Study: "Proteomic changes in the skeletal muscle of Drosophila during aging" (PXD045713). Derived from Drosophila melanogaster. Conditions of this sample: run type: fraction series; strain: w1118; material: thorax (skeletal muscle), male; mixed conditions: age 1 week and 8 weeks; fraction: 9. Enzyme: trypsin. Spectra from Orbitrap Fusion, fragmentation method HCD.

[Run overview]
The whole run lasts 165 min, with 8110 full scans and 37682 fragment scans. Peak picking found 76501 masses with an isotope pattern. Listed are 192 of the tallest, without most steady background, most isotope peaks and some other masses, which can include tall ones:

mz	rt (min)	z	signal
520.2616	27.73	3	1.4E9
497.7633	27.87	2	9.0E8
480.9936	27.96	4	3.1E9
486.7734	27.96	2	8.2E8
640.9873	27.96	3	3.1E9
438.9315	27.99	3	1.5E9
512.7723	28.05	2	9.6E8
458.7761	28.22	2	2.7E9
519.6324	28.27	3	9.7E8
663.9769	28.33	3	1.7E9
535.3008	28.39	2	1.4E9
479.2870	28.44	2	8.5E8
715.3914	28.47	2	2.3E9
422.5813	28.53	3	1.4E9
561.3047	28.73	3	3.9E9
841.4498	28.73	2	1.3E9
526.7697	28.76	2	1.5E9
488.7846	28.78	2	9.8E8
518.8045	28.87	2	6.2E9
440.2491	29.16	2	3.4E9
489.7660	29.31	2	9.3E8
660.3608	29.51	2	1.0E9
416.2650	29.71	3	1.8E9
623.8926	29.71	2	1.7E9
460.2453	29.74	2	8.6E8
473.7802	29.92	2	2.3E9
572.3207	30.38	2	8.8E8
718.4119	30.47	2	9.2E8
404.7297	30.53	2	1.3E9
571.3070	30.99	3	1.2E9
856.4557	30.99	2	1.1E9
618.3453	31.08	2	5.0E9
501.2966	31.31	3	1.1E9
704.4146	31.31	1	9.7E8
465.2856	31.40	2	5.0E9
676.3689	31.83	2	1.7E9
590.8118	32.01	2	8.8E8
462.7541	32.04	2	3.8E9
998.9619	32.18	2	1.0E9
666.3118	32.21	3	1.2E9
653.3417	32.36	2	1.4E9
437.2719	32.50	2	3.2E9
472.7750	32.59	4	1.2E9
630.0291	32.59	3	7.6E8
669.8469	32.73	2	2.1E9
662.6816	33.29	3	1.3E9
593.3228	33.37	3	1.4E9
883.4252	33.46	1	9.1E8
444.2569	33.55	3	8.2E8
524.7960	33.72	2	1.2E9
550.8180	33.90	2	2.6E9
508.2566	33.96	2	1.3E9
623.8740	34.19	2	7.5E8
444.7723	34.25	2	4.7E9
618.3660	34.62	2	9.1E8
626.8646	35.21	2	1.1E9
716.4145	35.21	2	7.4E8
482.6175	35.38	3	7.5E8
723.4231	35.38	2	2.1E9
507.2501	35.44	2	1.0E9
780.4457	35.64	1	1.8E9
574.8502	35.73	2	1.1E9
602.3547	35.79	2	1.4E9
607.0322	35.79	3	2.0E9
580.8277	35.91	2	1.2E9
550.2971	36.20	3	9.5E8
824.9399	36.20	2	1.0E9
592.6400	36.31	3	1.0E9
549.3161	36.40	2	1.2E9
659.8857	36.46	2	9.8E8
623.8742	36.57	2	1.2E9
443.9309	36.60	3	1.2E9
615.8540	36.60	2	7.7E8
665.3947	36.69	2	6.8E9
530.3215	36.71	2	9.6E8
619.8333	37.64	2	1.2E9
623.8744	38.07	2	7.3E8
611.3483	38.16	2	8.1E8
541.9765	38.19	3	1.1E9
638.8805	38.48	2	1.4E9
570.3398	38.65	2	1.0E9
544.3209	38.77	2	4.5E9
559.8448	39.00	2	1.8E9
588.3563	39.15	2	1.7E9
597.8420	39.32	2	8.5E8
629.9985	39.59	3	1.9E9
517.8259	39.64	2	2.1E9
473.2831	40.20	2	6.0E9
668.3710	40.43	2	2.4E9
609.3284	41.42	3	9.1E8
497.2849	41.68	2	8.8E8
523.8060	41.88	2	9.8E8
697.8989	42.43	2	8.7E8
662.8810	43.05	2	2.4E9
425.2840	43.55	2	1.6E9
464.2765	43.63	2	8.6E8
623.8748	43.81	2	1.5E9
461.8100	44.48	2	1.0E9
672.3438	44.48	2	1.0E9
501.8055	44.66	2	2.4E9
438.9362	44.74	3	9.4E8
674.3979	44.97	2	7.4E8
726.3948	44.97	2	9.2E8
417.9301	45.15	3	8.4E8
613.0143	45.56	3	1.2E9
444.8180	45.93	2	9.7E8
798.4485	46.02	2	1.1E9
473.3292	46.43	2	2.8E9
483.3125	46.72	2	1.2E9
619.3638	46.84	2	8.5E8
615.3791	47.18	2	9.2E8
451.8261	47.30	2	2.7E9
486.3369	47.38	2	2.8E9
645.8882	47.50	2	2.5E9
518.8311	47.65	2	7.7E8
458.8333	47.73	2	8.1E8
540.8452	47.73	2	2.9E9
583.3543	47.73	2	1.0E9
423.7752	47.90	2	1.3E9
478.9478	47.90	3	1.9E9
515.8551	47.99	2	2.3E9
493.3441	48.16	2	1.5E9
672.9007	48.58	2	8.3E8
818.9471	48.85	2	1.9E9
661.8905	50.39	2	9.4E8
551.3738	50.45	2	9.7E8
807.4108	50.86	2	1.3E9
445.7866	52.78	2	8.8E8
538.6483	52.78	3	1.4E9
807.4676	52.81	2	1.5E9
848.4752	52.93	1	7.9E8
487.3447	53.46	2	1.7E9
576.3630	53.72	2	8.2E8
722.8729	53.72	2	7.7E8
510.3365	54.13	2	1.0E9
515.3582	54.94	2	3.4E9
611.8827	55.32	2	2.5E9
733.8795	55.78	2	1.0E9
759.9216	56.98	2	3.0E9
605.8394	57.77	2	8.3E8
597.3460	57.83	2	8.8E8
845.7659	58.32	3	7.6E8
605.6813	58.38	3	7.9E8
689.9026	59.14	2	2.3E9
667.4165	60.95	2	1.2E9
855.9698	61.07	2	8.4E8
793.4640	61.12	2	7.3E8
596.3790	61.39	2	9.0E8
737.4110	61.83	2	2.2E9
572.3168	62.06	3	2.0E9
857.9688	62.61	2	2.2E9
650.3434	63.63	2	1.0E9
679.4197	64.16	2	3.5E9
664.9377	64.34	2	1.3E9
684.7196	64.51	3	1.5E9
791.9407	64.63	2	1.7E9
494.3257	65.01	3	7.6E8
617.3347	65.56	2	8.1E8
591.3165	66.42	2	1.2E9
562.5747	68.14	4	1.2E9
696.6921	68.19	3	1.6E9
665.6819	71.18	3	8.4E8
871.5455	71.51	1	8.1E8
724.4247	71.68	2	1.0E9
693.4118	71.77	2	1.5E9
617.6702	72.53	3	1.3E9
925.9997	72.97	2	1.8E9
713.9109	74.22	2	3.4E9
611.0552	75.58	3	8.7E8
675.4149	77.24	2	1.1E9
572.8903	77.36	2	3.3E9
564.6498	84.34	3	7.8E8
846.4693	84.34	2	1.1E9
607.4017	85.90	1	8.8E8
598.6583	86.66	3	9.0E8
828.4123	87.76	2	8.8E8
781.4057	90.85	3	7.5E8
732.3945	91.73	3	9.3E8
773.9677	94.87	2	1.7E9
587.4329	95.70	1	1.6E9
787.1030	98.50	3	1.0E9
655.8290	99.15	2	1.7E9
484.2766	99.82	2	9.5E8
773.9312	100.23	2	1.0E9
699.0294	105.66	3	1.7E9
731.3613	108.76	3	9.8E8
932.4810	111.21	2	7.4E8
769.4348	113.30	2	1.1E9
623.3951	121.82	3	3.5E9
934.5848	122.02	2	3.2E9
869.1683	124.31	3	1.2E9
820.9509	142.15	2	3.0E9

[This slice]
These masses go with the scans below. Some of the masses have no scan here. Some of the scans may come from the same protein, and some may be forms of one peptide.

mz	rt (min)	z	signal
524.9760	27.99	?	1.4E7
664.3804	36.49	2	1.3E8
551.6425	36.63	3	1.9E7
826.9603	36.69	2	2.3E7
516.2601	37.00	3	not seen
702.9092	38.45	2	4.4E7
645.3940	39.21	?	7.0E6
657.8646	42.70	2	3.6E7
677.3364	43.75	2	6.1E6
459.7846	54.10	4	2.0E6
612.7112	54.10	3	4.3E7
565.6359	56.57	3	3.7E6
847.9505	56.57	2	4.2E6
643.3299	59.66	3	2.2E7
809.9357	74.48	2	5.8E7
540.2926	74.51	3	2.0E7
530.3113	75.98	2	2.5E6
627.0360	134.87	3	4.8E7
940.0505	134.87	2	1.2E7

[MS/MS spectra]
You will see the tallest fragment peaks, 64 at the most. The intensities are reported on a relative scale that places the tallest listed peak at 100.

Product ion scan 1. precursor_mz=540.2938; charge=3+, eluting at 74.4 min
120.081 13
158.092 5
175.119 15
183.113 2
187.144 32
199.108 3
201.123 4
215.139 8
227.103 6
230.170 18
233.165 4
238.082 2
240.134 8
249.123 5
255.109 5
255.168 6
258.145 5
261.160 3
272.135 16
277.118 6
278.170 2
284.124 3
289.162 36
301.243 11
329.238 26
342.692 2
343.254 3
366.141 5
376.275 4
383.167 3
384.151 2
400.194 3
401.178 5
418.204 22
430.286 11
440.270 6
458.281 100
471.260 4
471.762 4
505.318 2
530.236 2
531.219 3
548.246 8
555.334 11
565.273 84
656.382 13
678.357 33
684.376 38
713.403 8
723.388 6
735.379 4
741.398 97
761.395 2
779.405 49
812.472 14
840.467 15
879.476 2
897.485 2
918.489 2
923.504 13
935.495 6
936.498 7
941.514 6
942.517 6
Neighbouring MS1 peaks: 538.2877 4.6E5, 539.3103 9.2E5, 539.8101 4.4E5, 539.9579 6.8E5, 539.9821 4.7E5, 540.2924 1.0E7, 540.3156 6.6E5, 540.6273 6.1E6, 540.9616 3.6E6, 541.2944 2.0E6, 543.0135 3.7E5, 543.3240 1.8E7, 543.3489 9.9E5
Interpretation: (tmt)-VEPEGVTLFENR
Certainty: confident, 99%
Peak labels: [(120.081, "F immonium"), (158.092, "y(1)-NH3"), (175.119, "y(1)"), (183.113, "int VT-H2O"), (187.144, "int TL-CO"), (199.108, "int EP-CO"), (201.123, "int VT"), (215.139, "int TL"), (227.103, "int EP"), (230.170, "cleaved tag"), (233.165, "int LF-CO"), (240.134, "int GVT-H2O"), (249.123, "int FE-CO"), (258.145, "int GVT"), (261.160, "int LF"), (272.135, "y(2)-NH3"), (277.118, "int FE"), (284.124, "int PEG"), (289.162, "y(2)"), (301.243, "a(1)"), (329.238, "b(1)"), (400.194, "y(3)-H2O"), (401.178, "y(3)-NH3"), (418.204, "y(3)"), (430.286, "a(2)"), (440.270, "b(2)-H2O"), (458.281, "b(2)"), (548.246, "y(4)-NH3"), (555.334, "b(3)"), (565.273, "y(4)"), (656.382, "a(4)"), (678.357, "y(5)"), (684.376, "b(4)"), (713.403, "a(5)"), (723.388, "b(5)-H2O"), (741.398, "b(5)"), (761.395, "y(6)-H2O"), (779.405, "y(6)"), (812.472, "a(6)"), (840.467, "b(6)"), (923.504, "b(7)-H2O"), (935.495, "y(8)"), (936.498, "y(8) isotope"), (941.514, "b(7)"), (942.517, "b(7) isotope")]

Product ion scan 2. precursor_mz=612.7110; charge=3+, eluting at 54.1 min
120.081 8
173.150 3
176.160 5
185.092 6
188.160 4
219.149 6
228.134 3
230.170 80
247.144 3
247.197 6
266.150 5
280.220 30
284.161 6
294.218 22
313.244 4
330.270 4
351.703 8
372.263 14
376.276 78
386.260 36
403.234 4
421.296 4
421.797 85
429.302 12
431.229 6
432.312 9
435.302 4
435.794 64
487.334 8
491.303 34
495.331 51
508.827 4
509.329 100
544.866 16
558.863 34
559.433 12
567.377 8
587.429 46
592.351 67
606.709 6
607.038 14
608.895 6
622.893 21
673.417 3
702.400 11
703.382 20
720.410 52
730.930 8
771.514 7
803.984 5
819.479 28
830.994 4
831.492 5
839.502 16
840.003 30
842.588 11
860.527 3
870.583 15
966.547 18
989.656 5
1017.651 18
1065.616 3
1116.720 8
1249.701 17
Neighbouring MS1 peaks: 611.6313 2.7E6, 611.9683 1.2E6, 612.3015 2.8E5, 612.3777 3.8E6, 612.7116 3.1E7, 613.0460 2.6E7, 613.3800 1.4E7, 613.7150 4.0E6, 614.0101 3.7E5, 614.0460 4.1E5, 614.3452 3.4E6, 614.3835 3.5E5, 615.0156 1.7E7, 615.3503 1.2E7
Interpretation: (tmt)-K(tmt)PSVFVQTDK(tmt)
Certainty: confident, 99%
Peak labels: [(120.081, "F immonium"), (185.092, "int PS"), (219.149, "int VF-CO"), (228.134, "int VQ"), (230.170, "cleaved tag"), (247.144, "int VF"), (266.150, "int PSV-H2O"), (284.161, "int PSV"), (294.218, "b(1)²⁺"), (351.703, "y(4)-H2O²⁺"), (376.276, "y(1)"), (386.260, "b(3)²⁺"), (431.229, "int PSVF"), (435.794, "b(4)²⁺"), (491.303, "y(2)"), (509.329, "b(5)²⁺"), (558.863, "b(6)²⁺"), (559.433, "a(1)"), (587.429, "b(1)"), (592.351, "y(3)"), (606.709, "parent-H2O³⁺"), (607.038, "parent-NH3³⁺"), (622.893, "b(7)²⁺"), (673.417, "b(8)²⁺"), (702.400, "y(4)-H2O"), (703.382, "y(4)-NH3"), (720.410, "y(4)"), (730.930, "b(9)²⁺"), (771.514, "b(3)"), (819.479, "y(5)"), (842.588, "a(4)"), (870.583, "b(4)"), (966.547, "y(6)"), (989.656, "a(5)"), (1017.651, "b(5)"), (1065.616, "y(7)"), (1116.720, "b(6)"), (1249.701, "y(9)")]

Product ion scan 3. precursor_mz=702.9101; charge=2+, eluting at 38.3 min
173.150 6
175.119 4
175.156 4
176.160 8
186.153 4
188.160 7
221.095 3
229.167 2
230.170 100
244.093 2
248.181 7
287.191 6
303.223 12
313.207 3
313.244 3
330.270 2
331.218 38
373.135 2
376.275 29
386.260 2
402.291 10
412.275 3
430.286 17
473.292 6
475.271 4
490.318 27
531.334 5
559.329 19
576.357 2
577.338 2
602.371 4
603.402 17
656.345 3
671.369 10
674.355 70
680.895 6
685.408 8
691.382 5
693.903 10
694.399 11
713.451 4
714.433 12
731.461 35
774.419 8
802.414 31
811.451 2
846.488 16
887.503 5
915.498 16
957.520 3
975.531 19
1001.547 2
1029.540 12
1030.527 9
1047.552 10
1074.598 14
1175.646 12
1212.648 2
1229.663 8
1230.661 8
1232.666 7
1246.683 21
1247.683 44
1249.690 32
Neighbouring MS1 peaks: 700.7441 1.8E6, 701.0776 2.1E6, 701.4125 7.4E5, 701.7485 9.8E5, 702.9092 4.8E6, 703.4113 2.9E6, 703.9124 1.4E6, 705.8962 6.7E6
Interpretation: (tmt)-TVEDQLNK(tmt)
Certainty: confident, 99%
Peak labels: [(230.170, "cleaved tag"), (244.093, "int DQ"), (303.223, "a(1)"), (331.218, "b(1)"), (373.135, "int EDQ"), (376.275, "y(1)"), (402.291, "a(2)"), (412.275, "b(2)-H2O"), (430.286, "b(2)"), (473.292, "y(2)-NH3"), (490.318, "y(2)"), (531.334, "a(3)"), (559.329, "b(3)"), (603.402, "y(3)"), (656.345, "b(4)-H2O"), (674.355, "b(4)"), (693.903, "parent-H2O²⁺"), (694.399, "parent-NH3²⁺"), (713.451, "y(4)-H2O"), (714.433, "y(4)-NH3"), (731.461, "y(4)"), (774.419, "a(5)"), (802.414, "b(5)"), (846.488, "y(5)"), (887.503, "a(6)"), (915.498, "b(6)"), (957.520, "y(6)-H2O"), (975.531, "y(6)"), (1001.547, "a(7)"), (1029.540, "b(7)"), (1074.598, "y(7)")]

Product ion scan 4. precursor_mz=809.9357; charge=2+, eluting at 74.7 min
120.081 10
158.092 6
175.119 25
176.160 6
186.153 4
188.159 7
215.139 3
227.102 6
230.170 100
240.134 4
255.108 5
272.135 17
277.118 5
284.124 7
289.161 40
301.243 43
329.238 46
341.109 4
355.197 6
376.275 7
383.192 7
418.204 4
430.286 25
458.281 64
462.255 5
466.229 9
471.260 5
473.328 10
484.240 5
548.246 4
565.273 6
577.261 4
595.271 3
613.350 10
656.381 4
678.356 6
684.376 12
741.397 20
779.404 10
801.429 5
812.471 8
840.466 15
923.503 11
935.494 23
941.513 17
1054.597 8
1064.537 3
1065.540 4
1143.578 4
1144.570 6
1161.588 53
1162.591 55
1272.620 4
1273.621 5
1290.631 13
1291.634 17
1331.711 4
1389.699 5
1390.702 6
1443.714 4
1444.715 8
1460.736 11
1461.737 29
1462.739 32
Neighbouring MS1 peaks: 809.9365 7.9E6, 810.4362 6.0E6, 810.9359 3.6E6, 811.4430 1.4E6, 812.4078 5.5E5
Same neutral mass as scan 1, at another charge and at about the same time. Recurring here: that scan's b(7), y(1), y(2), y(3), y(4), y(5), y(6) and y(8).
Interpretation: (tmt)-VEPEGVTLFENR
Certainty: confident, 99%
Peak labels: [(120.081, "F immonium"), (158.092, "y(1)-NH3"), (175.119, "y(1)"), (215.139, "int TL"), (227.102, "int EP"), (230.170, "cleaved tag"), (272.135, "y(2)-NH3"), (277.118, "int FE"), (284.124, "int PEG"), (289.161, "y(2)"), (301.243, "a(1)"), (329.238, "b(1)"), (383.192, "int PEGV"), (418.204, "y(3)"), (430.286, "a(2)"), (458.281, "b(2)"), (484.240, "int PEGVT"), (548.246, "y(4)-NH3"), (565.273, "y(4)"), (656.381, "a(4)"), (678.356, "y(5)"), (684.376, "b(4)"), (741.397, "b(5)"), (779.404, "y(6)"), (801.429, "parent-NH3²⁺"), (812.471, "a(6)"), (840.466, "b(6)"), (923.503, "b(7)-H2O"), (935.494, "y(8)"), (941.513, "b(7)"), (1054.597, "b(8)"), (1064.537, "y(9)"), (1065.540, "y(9) isotope"), (1143.578, "y(10)-H2O"), (1144.570, "y(10)-NH3"), (1161.588, "y(10)"), (1162.591, "y(10) isotope"), (1272.620, "y(11)-H2O"), (1273.621, "y(11)-H2O isotope"), (1290.631, "y(11)"), (1291.634, "y(11) isotope")]

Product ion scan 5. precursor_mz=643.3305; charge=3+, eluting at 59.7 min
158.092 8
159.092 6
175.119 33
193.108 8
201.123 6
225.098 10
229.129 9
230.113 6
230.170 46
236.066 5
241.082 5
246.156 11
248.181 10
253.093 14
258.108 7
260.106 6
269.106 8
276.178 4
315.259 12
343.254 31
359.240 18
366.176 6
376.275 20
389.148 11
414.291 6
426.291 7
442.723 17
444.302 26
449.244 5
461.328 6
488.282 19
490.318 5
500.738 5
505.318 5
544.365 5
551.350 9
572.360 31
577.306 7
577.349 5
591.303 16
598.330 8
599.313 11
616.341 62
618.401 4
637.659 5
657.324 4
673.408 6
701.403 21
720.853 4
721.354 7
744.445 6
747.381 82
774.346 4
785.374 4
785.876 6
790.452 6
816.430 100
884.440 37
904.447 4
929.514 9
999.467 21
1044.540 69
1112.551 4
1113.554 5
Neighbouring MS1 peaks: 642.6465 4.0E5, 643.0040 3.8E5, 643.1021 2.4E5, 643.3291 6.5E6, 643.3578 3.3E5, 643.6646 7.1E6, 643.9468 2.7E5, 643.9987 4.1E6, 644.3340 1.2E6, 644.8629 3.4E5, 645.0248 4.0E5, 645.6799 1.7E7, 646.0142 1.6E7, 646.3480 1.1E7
Interpretation: (tmt)-LTQEDIDHMQEIAR
Certainty: confident, 99%
Peak labels: [(158.092, "y(1)-NH3"), (175.119, "y(1)"), (225.098, "int DH-CO"), (229.129, "y(2)-NH3"), (230.113, "int TQ"), (230.170, "cleaved tag"), (246.156, "y(2)"), (253.093, "int DH"), (258.108, "int QE"), (260.106, "int MQ"), (269.106, "int HM"), (315.259, "a(1)"), (343.254, "b(1)"), (359.240, "y(3)"), (366.176, "int IDH"), (389.148, "int MQE"), (426.291, "b(2)-H2O"), (442.723, "y(7)²⁺"), (444.302, "b(2)"), (488.282, "y(4)"), (544.365, "a(3)"), (572.360, "b(3)"), (591.303, "b(8)²⁺"), (598.330, "y(5)-H2O"), (599.313, "y(5)-NH3"), (616.341, "y(5)"), (637.659, "parent-NH3³⁺"), (673.408, "a(4)"), (701.403, "b(4)"), (720.853, "b(10)²⁺"), (721.354, "b(10)²⁺ isotope"), (747.381, "y(6)"), (785.374, "b(11)²⁺"), (785.876, "b(11)²⁺ isotope"), (816.430, "b(5)"), (884.440, "y(7)"), (929.514, "b(6)"), (999.467, "y(8)"), (1044.540, "b(7)"), (1112.551, "y(9)"), (1113.554, "y(9) isotope")]

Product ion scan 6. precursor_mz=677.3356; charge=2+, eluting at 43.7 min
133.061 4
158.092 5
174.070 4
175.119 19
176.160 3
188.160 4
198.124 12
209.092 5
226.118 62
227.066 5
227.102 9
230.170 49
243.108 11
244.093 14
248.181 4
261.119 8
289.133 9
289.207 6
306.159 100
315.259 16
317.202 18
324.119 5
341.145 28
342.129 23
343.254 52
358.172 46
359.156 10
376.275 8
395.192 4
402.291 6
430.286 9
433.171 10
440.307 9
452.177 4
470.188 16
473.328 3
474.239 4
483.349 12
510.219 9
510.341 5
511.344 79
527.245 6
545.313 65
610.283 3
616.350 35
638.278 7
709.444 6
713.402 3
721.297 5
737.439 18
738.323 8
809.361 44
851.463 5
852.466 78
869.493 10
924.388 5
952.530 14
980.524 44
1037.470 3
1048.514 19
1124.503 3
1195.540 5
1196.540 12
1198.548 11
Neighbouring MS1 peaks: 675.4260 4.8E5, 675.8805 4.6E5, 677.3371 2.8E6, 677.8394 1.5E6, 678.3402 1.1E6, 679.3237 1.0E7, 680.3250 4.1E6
Interpretation: (tmt)-SIDAPYGDMR
Certainty: confident, 99%
Peak labels: [(158.092, "y(1)-NH3"), (175.119, "y(1)"), (230.170, "cleaved tag"), (289.133, "y(2)-NH3"), (289.207, "a(1)"), (306.159, "y(2)"), (317.202, "b(1)"), (402.291, "a(2)"), (430.286, "b(2)"), (433.171, "int PYGD"), (545.313, "b(3)"), (616.350, "b(4)"), (713.402, "b(5)"), (721.297, "y(6)-NH3"), (738.323, "y(6)"), (809.361, "y(7)"), (924.388, "y(8)"), (1037.470, "y(9)"), (1048.514, "b(8)")]

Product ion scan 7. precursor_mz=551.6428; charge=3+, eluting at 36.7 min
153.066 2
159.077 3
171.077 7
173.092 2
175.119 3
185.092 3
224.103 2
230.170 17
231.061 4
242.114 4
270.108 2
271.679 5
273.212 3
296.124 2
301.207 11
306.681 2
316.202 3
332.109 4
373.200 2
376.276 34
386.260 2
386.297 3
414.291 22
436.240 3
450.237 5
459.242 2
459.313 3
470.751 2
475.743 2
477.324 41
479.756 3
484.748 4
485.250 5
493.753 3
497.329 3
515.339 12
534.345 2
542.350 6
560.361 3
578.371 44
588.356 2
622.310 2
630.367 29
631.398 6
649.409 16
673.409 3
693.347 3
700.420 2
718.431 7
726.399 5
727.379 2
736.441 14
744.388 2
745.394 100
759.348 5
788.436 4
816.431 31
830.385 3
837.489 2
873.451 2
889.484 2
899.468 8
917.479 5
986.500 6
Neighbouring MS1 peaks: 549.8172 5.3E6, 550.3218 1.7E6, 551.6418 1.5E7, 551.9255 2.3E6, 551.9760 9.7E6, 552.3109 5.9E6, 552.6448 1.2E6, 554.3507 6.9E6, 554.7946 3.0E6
Interpretation: (tmt)-AITDDATSATTK(tmt)
Certainty: confident, 99%
Peak labels: [(159.077, "int SA"), (173.092, "int AT"), (230.170, "cleaved tag"), (231.061, "int DD"), (273.212, "a(1)"), (301.207, "b(1)"), (316.202, "y(4)-H2O²⁺"), (332.109, "int TDD"), (376.276, "y(1)"), (386.297, "a(2)"), (414.291, "b(2)"), (459.313, "y(2)-H2O"), (477.324, "y(2)"), (497.329, "b(3)-H2O"), (515.339, "b(3)"), (560.361, "y(3)-H2O"), (578.371, "y(3)"), (630.367, "b(4)"), (631.398, "y(4)-H2O"), (649.409, "y(4)"), (718.431, "y(5)-H2O"), (727.379, "b(5)-H2O"), (736.441, "y(5)"), (745.394, "b(5)"), (788.436, "a(6)"), (816.431, "b(6)"), (837.489, "y(6)"), (889.484, "a(7)"), (899.468, "b(7)-H2O"), (917.479, "b(7)"), (986.500, "b(8)-H2O")]

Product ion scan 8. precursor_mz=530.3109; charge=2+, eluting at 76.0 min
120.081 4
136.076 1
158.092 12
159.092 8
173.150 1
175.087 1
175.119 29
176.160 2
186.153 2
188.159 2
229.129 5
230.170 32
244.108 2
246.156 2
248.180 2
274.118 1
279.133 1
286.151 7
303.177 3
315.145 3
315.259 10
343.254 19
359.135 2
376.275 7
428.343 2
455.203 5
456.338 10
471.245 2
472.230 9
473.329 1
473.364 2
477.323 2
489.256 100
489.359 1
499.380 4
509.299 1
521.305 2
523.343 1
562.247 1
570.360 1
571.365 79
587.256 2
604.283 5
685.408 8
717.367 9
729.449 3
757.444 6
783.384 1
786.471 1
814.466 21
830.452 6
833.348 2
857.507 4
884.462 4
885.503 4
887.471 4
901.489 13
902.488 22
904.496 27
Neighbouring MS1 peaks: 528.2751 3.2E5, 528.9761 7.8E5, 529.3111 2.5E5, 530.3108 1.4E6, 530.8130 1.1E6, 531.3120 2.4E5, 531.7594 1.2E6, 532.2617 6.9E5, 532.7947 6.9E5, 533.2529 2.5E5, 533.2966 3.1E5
Interpretation: (tmt)-LLDWGAR
Certainty: confident, 99%
Peak labels: [(158.092, "y(1)-NH3"), (159.092, "W immonium"), (175.119, "y(1)"), (229.129, "y(2)-NH3"), (230.170, "cleaved tag"), (244.108, "int WG"), (246.156, "y(2)"), (286.151, "y(3)-NH3"), (303.177, "y(3)"), (315.145, "int WGA"), (315.259, "a(1)"), (343.254, "b(1)"), (359.135, "int DWG"), (428.343, "a(2)"), (456.338, "b(2)"), (471.245, "y(4)-H2O"), (472.230, "y(4)-NH3"), (489.256, "y(4)"), (521.305, "parent-H2O²⁺"), (571.365, "b(3)"), (587.256, "y(5)-NH3"), (604.283, "y(5)"), (717.367, "y(6)"), (729.449, "a(4)"), (757.444, "b(4)"), (786.471, "a(5)"), (814.466, "b(5)"), (857.507, "a(6)"), (885.503, "b(6)")]

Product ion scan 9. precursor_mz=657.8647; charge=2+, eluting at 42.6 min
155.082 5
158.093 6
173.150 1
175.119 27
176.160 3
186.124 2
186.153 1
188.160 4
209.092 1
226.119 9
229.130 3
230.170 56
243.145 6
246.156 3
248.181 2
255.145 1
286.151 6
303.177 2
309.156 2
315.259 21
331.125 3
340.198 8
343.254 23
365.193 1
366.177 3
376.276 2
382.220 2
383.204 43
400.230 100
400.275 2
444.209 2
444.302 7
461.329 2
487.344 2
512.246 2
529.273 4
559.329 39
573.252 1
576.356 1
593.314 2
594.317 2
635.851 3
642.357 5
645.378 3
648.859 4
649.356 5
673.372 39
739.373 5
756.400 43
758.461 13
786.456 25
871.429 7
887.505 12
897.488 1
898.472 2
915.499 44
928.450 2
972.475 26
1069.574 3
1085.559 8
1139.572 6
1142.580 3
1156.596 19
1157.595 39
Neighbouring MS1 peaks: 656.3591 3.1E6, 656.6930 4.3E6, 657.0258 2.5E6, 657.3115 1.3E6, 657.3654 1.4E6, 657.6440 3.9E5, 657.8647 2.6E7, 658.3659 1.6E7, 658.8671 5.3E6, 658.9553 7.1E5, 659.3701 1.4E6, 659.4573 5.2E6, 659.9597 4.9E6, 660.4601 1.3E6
Interpretation: (tmt)-ITDNLEPGAR
Certainty: confident, 99%
Peak labels: [(155.082, "int PG"), (158.093, "y(1)-NH3"), (175.119, "y(1)"), (226.119, "int PGA"), (229.130, "y(2)-NH3"), (230.170, "cleaved tag"), (246.156, "y(2)"), (286.151, "y(3)-NH3"), (303.177, "y(3)"), (315.259, "a(1)"), (331.125, "int TDN"), (343.254, "b(1)"), (382.220, "y(4)-H2O"), (383.204, "y(4)-NH3"), (400.230, "y(4)"), (444.209, "int TDNL"), (444.302, "b(2)"), (512.246, "y(5)-NH3"), (529.273, "y(5)"), (559.329, "b(3)"), (642.357, "y(6)"), (645.378, "a(4)"), (648.859, "parent-H2O²⁺"), (649.356, "parent-NH3²⁺"), (673.372, "b(4)"), (739.373, "y(7)-NH3"), (756.400, "y(7)"), (758.461, "a(5)"), (786.456, "b(5)"), (871.429, "y(8)"), (887.505, "a(6)"), (897.488, "b(6)-H2O"), (898.472, "b(6)-NH3"), (915.499, "b(6)"), (972.475, "y(9)"), (1069.574, "b(8)")]

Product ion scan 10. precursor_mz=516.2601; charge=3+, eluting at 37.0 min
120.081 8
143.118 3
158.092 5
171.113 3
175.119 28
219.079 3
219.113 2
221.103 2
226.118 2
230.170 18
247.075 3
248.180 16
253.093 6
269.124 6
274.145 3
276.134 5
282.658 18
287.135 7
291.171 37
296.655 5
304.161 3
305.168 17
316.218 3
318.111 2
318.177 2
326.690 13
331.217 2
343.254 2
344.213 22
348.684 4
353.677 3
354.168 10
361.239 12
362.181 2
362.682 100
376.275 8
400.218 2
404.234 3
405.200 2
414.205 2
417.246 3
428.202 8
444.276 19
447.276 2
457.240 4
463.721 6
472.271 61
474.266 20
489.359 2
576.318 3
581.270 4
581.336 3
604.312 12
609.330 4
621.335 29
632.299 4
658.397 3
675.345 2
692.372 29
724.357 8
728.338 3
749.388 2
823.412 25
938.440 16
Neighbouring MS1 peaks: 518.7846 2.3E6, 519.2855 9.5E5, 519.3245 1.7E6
Interpretation: (tmt)-NQHDMAFGIER
Certainty: confident, 99%
Peak labels: [(120.081, "F immonium"), (143.118, "int GI-CO"), (158.092, "y(1)-NH3"), (171.113, "int GI"), (175.119, "y(1)"), (219.079, "int DM-CO"), (219.113, "int AF"), (230.170, "cleaved tag"), (247.075, "int DM"), (253.093, "int HD"), (276.134, "int AFG"), (287.135, "y(2)-NH3"), (296.655, "b(3)-NH3²⁺"), (304.161, "y(2)"), (305.168, "b(3)²⁺"), (316.218, "a(1)"), (318.111, "int DMA"), (344.213, "b(1)"), (353.677, "b(4)-H2O²⁺"), (354.168, "b(4)-NH3²⁺"), (362.682, "b(4)²⁺"), (400.218, "y(3)-NH3"), (417.246, "y(3)"), (428.202, "b(5)²⁺"), (444.276, "a(2)"), (457.240, "y(4)-NH3"), (463.721, "b(6)²⁺"), (472.271, "b(2)"), (474.266, "y(4)"), (581.336, "a(3)"), (604.312, "y(5)-NH3"), (609.330, "b(3)"), (621.335, "y(5)"), (675.345, "y(6)-NH3"), (692.372, "y(6)"), (724.357, "b(4)"), (823.412, "y(7)"), (938.440, "y(8)")]

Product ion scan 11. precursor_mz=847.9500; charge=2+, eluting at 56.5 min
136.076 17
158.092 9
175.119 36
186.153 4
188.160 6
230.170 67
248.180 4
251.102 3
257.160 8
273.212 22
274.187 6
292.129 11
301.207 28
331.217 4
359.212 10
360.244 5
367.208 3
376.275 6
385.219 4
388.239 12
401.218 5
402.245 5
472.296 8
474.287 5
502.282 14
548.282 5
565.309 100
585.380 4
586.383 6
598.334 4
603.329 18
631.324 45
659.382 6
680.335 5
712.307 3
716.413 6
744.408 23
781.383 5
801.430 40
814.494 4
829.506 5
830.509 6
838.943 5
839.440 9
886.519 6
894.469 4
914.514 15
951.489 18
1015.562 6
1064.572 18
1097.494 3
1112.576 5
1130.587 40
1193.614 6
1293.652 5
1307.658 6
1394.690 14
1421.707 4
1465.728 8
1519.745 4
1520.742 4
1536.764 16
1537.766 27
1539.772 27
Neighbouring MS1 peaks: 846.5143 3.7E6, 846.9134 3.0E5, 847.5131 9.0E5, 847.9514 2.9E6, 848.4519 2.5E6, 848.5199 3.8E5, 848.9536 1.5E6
Interpretation: (tmt)-ASNELGLTDYQVR
Certainty: confident, 99%
Peak labels: [(136.076, "Y immonium"), (158.092, "y(1)-NH3"), (175.119, "y(1)"), (230.170, "cleaved tag"), (257.160, "y(2)-NH3"), (273.212, "a(1)"), (274.187, "y(2)"), (292.129, "int YQ"), (301.207, "b(1)"), (360.244, "a(2)"), (385.219, "y(3)-NH3"), (388.239, "b(2)"), (402.245, "y(3)"), (474.287, "a(3)"), (502.282, "b(3)"), (548.282, "y(4)-NH3"), (565.309, "y(4)"), (603.329, "a(4)"), (631.324, "b(4)"), (680.335, "y(5)"), (716.413, "a(5)"), (744.408, "b(5)"), (781.383, "y(6)"), (801.430, "b(6)"), (838.943, "parent-H2O²⁺"), (839.440, "parent-NH3²⁺"), (886.519, "a(7)"), (894.469, "y(7)"), (914.514, "b(7)"), (951.489, "y(8)"), (1015.562, "b(8)"), (1064.572, "y(9)"), (1112.576, "b(9)-H2O"), (1130.587, "b(9)"), (1193.614, "y(10)"), (1293.652, "b(10)"), (1307.658, "y(11)"), (1394.690, "y(12)"), (1421.707, "b(11)")]

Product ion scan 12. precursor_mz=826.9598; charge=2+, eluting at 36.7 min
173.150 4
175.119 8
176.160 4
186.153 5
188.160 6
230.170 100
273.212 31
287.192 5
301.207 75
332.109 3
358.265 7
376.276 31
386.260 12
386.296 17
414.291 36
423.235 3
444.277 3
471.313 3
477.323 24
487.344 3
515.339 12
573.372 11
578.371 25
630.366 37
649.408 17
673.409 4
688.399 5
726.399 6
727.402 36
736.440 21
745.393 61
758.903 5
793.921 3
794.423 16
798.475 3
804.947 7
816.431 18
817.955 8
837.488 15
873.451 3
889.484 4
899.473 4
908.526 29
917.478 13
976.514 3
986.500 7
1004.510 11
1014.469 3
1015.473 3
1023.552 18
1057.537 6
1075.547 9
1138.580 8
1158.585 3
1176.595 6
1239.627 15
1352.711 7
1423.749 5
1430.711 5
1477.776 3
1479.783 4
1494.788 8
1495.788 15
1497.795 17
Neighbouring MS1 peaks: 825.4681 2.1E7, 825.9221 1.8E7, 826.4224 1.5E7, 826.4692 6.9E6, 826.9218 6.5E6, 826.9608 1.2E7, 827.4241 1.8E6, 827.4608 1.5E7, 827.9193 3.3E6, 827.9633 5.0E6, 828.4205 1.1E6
Same neutral mass as scan 7, in a different charge state and at about the same time. Shared peaks include scan 7's b(6), b(7), y(1), y(2), y(3), y(4), y(5) and y(6).
Interpretation: (tmt)-AITDDATSATTK(tmt)
Certainty: confident, 99%
Peak labels: [(230.170, "cleaved tag"), (273.212, "a(1)"), (301.207, "b(1)"), (332.109, "int TDD"), (358.265, "y(1)-H2O"), (376.276, "y(1)"), (386.296, "a(2)"), (414.291, "b(2)"), (477.323, "y(2)"), (487.344, "a(3)"), (515.339, "b(3)"), (578.371, "y(3)"), (630.366, "b(4)"), (649.408, "y(4)"), (736.440, "y(5)"), (745.393, "b(5)"), (816.431, "b(6)"), (817.955, "parent-H2O²⁺"), (837.488, "y(6)"), (889.484, "a(7)"), (899.473, "b(7)-H2O"), (908.526, "y(7)"), (917.478, "b(7)"), (976.514, "a(8)"), (986.500, "b(8)-H2O"), (1004.510, "b(8)"), (1023.552, "y(8)"), (1057.537, "b(9)-H2O"), (1075.547, "b(9)"), (1138.580, "y(9)"), (1158.585, "b(10)-H2O"), (1176.595, "b(10)"), (1239.627, "y(10)"), (1352.711, "y(11)")]

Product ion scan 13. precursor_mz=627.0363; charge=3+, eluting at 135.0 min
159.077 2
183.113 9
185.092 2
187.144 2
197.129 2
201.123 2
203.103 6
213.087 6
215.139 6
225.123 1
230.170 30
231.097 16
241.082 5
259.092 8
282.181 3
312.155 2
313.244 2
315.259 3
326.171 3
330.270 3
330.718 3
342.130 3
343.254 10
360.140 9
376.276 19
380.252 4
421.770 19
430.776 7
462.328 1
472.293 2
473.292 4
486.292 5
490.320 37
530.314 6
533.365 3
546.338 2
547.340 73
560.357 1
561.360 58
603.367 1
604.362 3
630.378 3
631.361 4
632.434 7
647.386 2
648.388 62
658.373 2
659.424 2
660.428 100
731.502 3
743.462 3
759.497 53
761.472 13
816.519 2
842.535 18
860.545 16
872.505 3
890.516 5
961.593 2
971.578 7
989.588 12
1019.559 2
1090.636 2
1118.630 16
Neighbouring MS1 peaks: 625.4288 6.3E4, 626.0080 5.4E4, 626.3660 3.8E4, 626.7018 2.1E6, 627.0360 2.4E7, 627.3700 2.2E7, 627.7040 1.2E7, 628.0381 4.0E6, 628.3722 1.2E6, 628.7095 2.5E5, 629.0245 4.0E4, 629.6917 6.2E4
Interpretation: (tmt)-LFAVVTEELTGNK(tmt)
Certainty: confident, 99%
Peak labels: [(159.077, "int TG"), (183.113, "int VT-H2O"), (187.144, "int LT-CO"), (197.129, "int LT-H2O"), (201.123, "int VT"), (203.103, "int TE-CO"), (213.087, "int TE-H2O"), (215.139, "int LT"), (230.170, "cleaved tag"), (231.097, "int TE"), (241.082, "int EE-H2O"), (259.092, "int EE"), (315.259, "a(1)"), (342.130, "int TEE-H2O"), (343.254, "b(1)"), (360.140, "int TEE"), (376.276, "y(1)"), (462.328, "a(2)"), (473.292, "y(2)-NH3"), (490.320, "b(2)"), (530.314, "y(3)-NH3"), (533.365, "a(3)"), (547.340, "y(3)"), (561.360, "b(3)"), (630.378, "y(4)-H2O"), (631.361, "y(4)-NH3"), (632.434, "a(4)"), (648.388, "y(4)"), (660.428, "b(4)"), (731.502, "a(5)"), (743.462, "y(5)-H2O"), (759.497, "b(5)"), (761.472, "y(5)"), (842.535, "b(6)-H2O"), (860.545, "b(6)"), (872.505, "y(6)-H2O"), (890.516, "y(6)"), (961.593, "a(7)"), (971.578, "b(7)-H2O"), (989.588, "b(7)"), (1019.559, "y(7)"), (1090.636, "a(8)"), (1118.630, "b(8)")]

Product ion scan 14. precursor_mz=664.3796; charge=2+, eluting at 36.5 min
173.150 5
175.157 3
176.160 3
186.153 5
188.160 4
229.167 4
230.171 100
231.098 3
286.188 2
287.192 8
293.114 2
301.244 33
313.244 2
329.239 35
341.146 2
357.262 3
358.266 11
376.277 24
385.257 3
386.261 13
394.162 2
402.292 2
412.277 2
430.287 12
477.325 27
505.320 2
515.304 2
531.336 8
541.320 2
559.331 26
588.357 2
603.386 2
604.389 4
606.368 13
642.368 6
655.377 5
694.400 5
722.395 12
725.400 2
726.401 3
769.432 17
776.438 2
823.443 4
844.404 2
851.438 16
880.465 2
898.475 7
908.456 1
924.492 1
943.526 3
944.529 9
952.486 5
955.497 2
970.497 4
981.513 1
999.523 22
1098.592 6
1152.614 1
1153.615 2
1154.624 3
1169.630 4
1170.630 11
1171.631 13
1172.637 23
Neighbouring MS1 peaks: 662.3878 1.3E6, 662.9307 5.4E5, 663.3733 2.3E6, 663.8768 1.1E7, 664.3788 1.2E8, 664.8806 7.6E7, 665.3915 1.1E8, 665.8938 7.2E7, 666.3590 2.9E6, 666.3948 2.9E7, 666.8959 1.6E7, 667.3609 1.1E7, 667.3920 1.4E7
Interpretation: (tmt)-VTEYETK(tmt)
Certainty: confident, 99%
Peak labels: [(230.171, "cleaved tag"), (231.098, "int TE"), (293.114, "int EY"), (301.244, "a(1)"), (329.239, "b(1)"), (358.266, "y(1)-H2O"), (376.277, "y(1)"), (394.162, "int TEY"), (402.292, "a(2)"), (412.277, "b(2)-H2O"), (430.287, "b(2)"), (477.325, "y(2)"), (531.336, "a(3)"), (541.320, "b(3)-H2O"), (559.331, "b(3)"), (588.357, "y(3)-H2O"), (606.368, "y(3)"), (655.377, "parent-H2O²⁺"), (694.400, "a(4)"), (722.395, "b(4)"), (769.432, "y(4)"), (823.443, "a(5)"), (851.438, "b(5)"), (880.465, "y(5)-H2O"), (898.475, "y(5)"), (924.492, "a(6)"), (952.486, "b(6)"), (981.513, "y(6)-H2O"), (999.523, "y(6)")]

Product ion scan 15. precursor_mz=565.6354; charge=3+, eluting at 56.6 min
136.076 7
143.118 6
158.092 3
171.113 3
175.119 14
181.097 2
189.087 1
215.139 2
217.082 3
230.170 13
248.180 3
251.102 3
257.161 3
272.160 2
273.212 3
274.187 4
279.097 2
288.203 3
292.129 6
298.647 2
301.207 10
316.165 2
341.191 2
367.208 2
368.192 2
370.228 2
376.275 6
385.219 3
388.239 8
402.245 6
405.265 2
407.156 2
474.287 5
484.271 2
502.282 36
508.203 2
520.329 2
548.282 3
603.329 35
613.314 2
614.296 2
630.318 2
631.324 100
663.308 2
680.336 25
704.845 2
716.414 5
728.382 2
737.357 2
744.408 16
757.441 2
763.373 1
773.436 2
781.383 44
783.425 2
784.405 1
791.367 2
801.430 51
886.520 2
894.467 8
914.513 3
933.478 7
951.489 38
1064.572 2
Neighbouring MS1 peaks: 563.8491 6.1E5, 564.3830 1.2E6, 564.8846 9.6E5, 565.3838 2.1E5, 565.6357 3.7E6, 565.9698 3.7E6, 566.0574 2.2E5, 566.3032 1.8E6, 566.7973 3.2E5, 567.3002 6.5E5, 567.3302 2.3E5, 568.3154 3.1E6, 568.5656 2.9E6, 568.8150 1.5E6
Same neutral mass as scan 11, at another charge and at about the same time. The peaks in common include scan 11's y(1), y(2), y(3), y(5), y(6), y(7), y(8) and y(9).
Interpretation: (tmt)-ASNELGLTDYQVR
Certainty: confident, 99%
Peak labels: [(136.076, "Y immonium"), (143.118, "int LG-CO"), (158.092, "y(1)-NH3"), (171.113, "int LG"), (175.119, "y(1)"), (189.087, "int TD-CO"), (215.139, "int LT"), (217.082, "int TD"), (230.170, "cleaved tag"), (251.102, "int DY-CO"), (257.161, "y(2)-NH3"), (272.160, "int GLT"), (273.212, "a(1)"), (274.187, "y(2)"), (279.097, "int DY"), (292.129, "int YQ"), (301.207, "b(1)"), (370.228, "b(2)-H2O"), (385.219, "y(3)-NH3"), (388.239, "b(2)"), (402.245, "y(3)"), (407.156, "int DYQ"), (474.287, "a(3)"), (484.271, "b(3)-H2O"), (502.282, "b(3)"), (508.203, "int TDYQ"), (548.282, "y(4)-NH3"), (603.329, "a(4)"), (613.314, "b(4)-H2O"), (614.296, "b(4)-NH3"), (631.324, "b(4)"), (663.308, "y(5)-NH3"), (680.336, "y(5)"), (716.414, "a(5)"), (744.408, "b(5)"), (763.373, "y(6)-H2O"), (773.436, "a(6)"), (781.383, "y(6)"), (783.425, "b(6)-H2O"), (784.405, "b(6)-NH3"), (801.430, "b(6)"), (886.520, "a(7)"), (894.467, "y(7)"), (914.513, "b(7)"), (933.478, "y(8)-H2O"), (951.489, "y(8)"), (1064.572, "y(9)")]

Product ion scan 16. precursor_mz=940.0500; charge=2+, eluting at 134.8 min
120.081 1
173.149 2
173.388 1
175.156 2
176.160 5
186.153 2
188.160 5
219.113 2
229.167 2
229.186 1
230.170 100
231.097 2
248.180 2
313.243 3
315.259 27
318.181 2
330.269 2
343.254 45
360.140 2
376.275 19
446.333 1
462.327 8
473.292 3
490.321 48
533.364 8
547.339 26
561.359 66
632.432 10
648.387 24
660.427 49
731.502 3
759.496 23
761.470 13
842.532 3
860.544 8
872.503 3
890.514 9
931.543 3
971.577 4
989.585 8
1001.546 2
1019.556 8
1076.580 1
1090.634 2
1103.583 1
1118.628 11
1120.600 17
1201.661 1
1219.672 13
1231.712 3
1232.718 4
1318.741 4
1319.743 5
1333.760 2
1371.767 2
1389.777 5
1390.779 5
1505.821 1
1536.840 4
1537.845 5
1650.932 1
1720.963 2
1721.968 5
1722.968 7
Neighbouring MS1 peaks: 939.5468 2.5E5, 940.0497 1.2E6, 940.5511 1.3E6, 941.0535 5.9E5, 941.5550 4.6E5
Same neutral mass as scan 13, in a different charge state and at about the same time. Shared peaks include scan 13's b(7), b(8), y(1), y(3), y(4), y(5), y(6) and y(7).
Interpretation: (tmt)-LFAVVTEELTGNK(tmt)
Certainty: confident, 99%
Peak labels: [(120.081, "F immonium"), (219.113, "int FA"), (230.170, "cleaved tag"), (231.097, "int TE"), (315.259, "a(1)"), (318.181, "int FAV"), (343.254, "b(1)"), (360.140, "int TEE"), (376.275, "y(1)"), (462.327, "a(2)"), (473.292, "y(2)-NH3"), (490.321, "b(2)"), (533.364, "a(3)"), (547.339, "y(3)"), (561.359, "b(3)"), (632.432, "a(4)"), (648.387, "y(4)"), (660.427, "b(4)"), (731.502, "a(5)"), (759.496, "b(5)"), (761.470, "y(5)"), (842.532, "b(6)-H2O"), (860.544, "b(6)"), (872.503, "y(6)-H2O"), (890.514, "y(6)"), (931.543, "parent-NH3²⁺"), (971.577, "b(7)-H2O"), (989.585, "b(7)"), (1001.546, "y(7)-H2O"), (1019.556, "y(7)"), (1090.634, "a(8)"), (1103.583, "y(8)-NH3"), (1118.628, "b(8)"), (1120.600, "y(8)"), (1201.661, "y(9)-H2O"), (1219.672, "y(9)"), (1231.712, "b(9)"), (1232.718, "b(9) isotope"), (1318.741, "y(10)"), (1319.743, "y(10) isotope"), (1371.767, "b(11)-H2O"), (1389.777, "b(11)"), (1390.779, "b(11) isotope"), (1536.840, "y(12)"), (1537.845, "y(12) isotope")]

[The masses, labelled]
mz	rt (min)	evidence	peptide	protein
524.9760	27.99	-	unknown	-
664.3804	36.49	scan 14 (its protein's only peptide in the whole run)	(tmt)-VTEYETK(tmt)	Treh (rests on one peptide)
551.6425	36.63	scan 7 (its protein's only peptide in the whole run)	(tmt)-AITDDATSATTK(tmt)	tmod-RC (rests on one peptide)
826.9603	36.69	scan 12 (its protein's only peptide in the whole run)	(tmt)-AITDDATSATTK(tmt)	tmod-RC (rests on one peptide)
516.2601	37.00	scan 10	(tmt)-NQHDMAFGIER	subdued
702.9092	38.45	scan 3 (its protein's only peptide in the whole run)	(tmt)-TVEDQLNK(tmt)	Zfrp8-RA (rests on one peptide)
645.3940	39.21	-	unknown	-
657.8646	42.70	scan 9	(tmt)-ITDNLEPGAR	cert
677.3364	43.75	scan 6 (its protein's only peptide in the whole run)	(tmt)-SIDAPYGDMR	IRSp53 (rests on one peptide)
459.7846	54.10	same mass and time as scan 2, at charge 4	(tmt)-K(tmt)PSVFVQTDK(tmt)	Tep2
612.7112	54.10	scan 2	(tmt)-K(tmt)PSVFVQTDK(tmt)	Tep2
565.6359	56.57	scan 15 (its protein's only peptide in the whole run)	(tmt)-ASNELGLTDYQVR	Fas3 (rests on one peptide)
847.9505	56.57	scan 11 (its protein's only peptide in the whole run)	(tmt)-ASNELGLTDYQVR	Fas3 (rests on one peptide)
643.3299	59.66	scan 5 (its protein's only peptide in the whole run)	(tmt)-LTQEDIDHMQEIAR	GH21972p (B0BNN6) (rests on one peptide)
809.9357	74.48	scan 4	(tmt)-VEPEGVTLFENR	Tep2
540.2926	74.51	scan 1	(tmt)-VEPEGVTLFENR	Tep2
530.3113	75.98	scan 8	(tmt)-LLDWGAR	subdued
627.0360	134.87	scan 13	(tmt)-LFAVVTEELTGNK(tmt)	Tep2
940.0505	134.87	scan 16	(tmt)-LFAVVTEELTGNK(tmt)	Tep2

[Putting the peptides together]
- Scans 1, 2, 4, 13 and 16: 3 peptides of CD109 antigen (Tep2, Q9NFV7). These scans cover residues 113-122, 304-316 and 855-866 of its 1420 residues.
- Scans 8 and 10: 2 peptides of Anoctamin (subdued, A0A0B4JCY1). These scans cover residues 374-384 and 801-807 of its 1099 residues.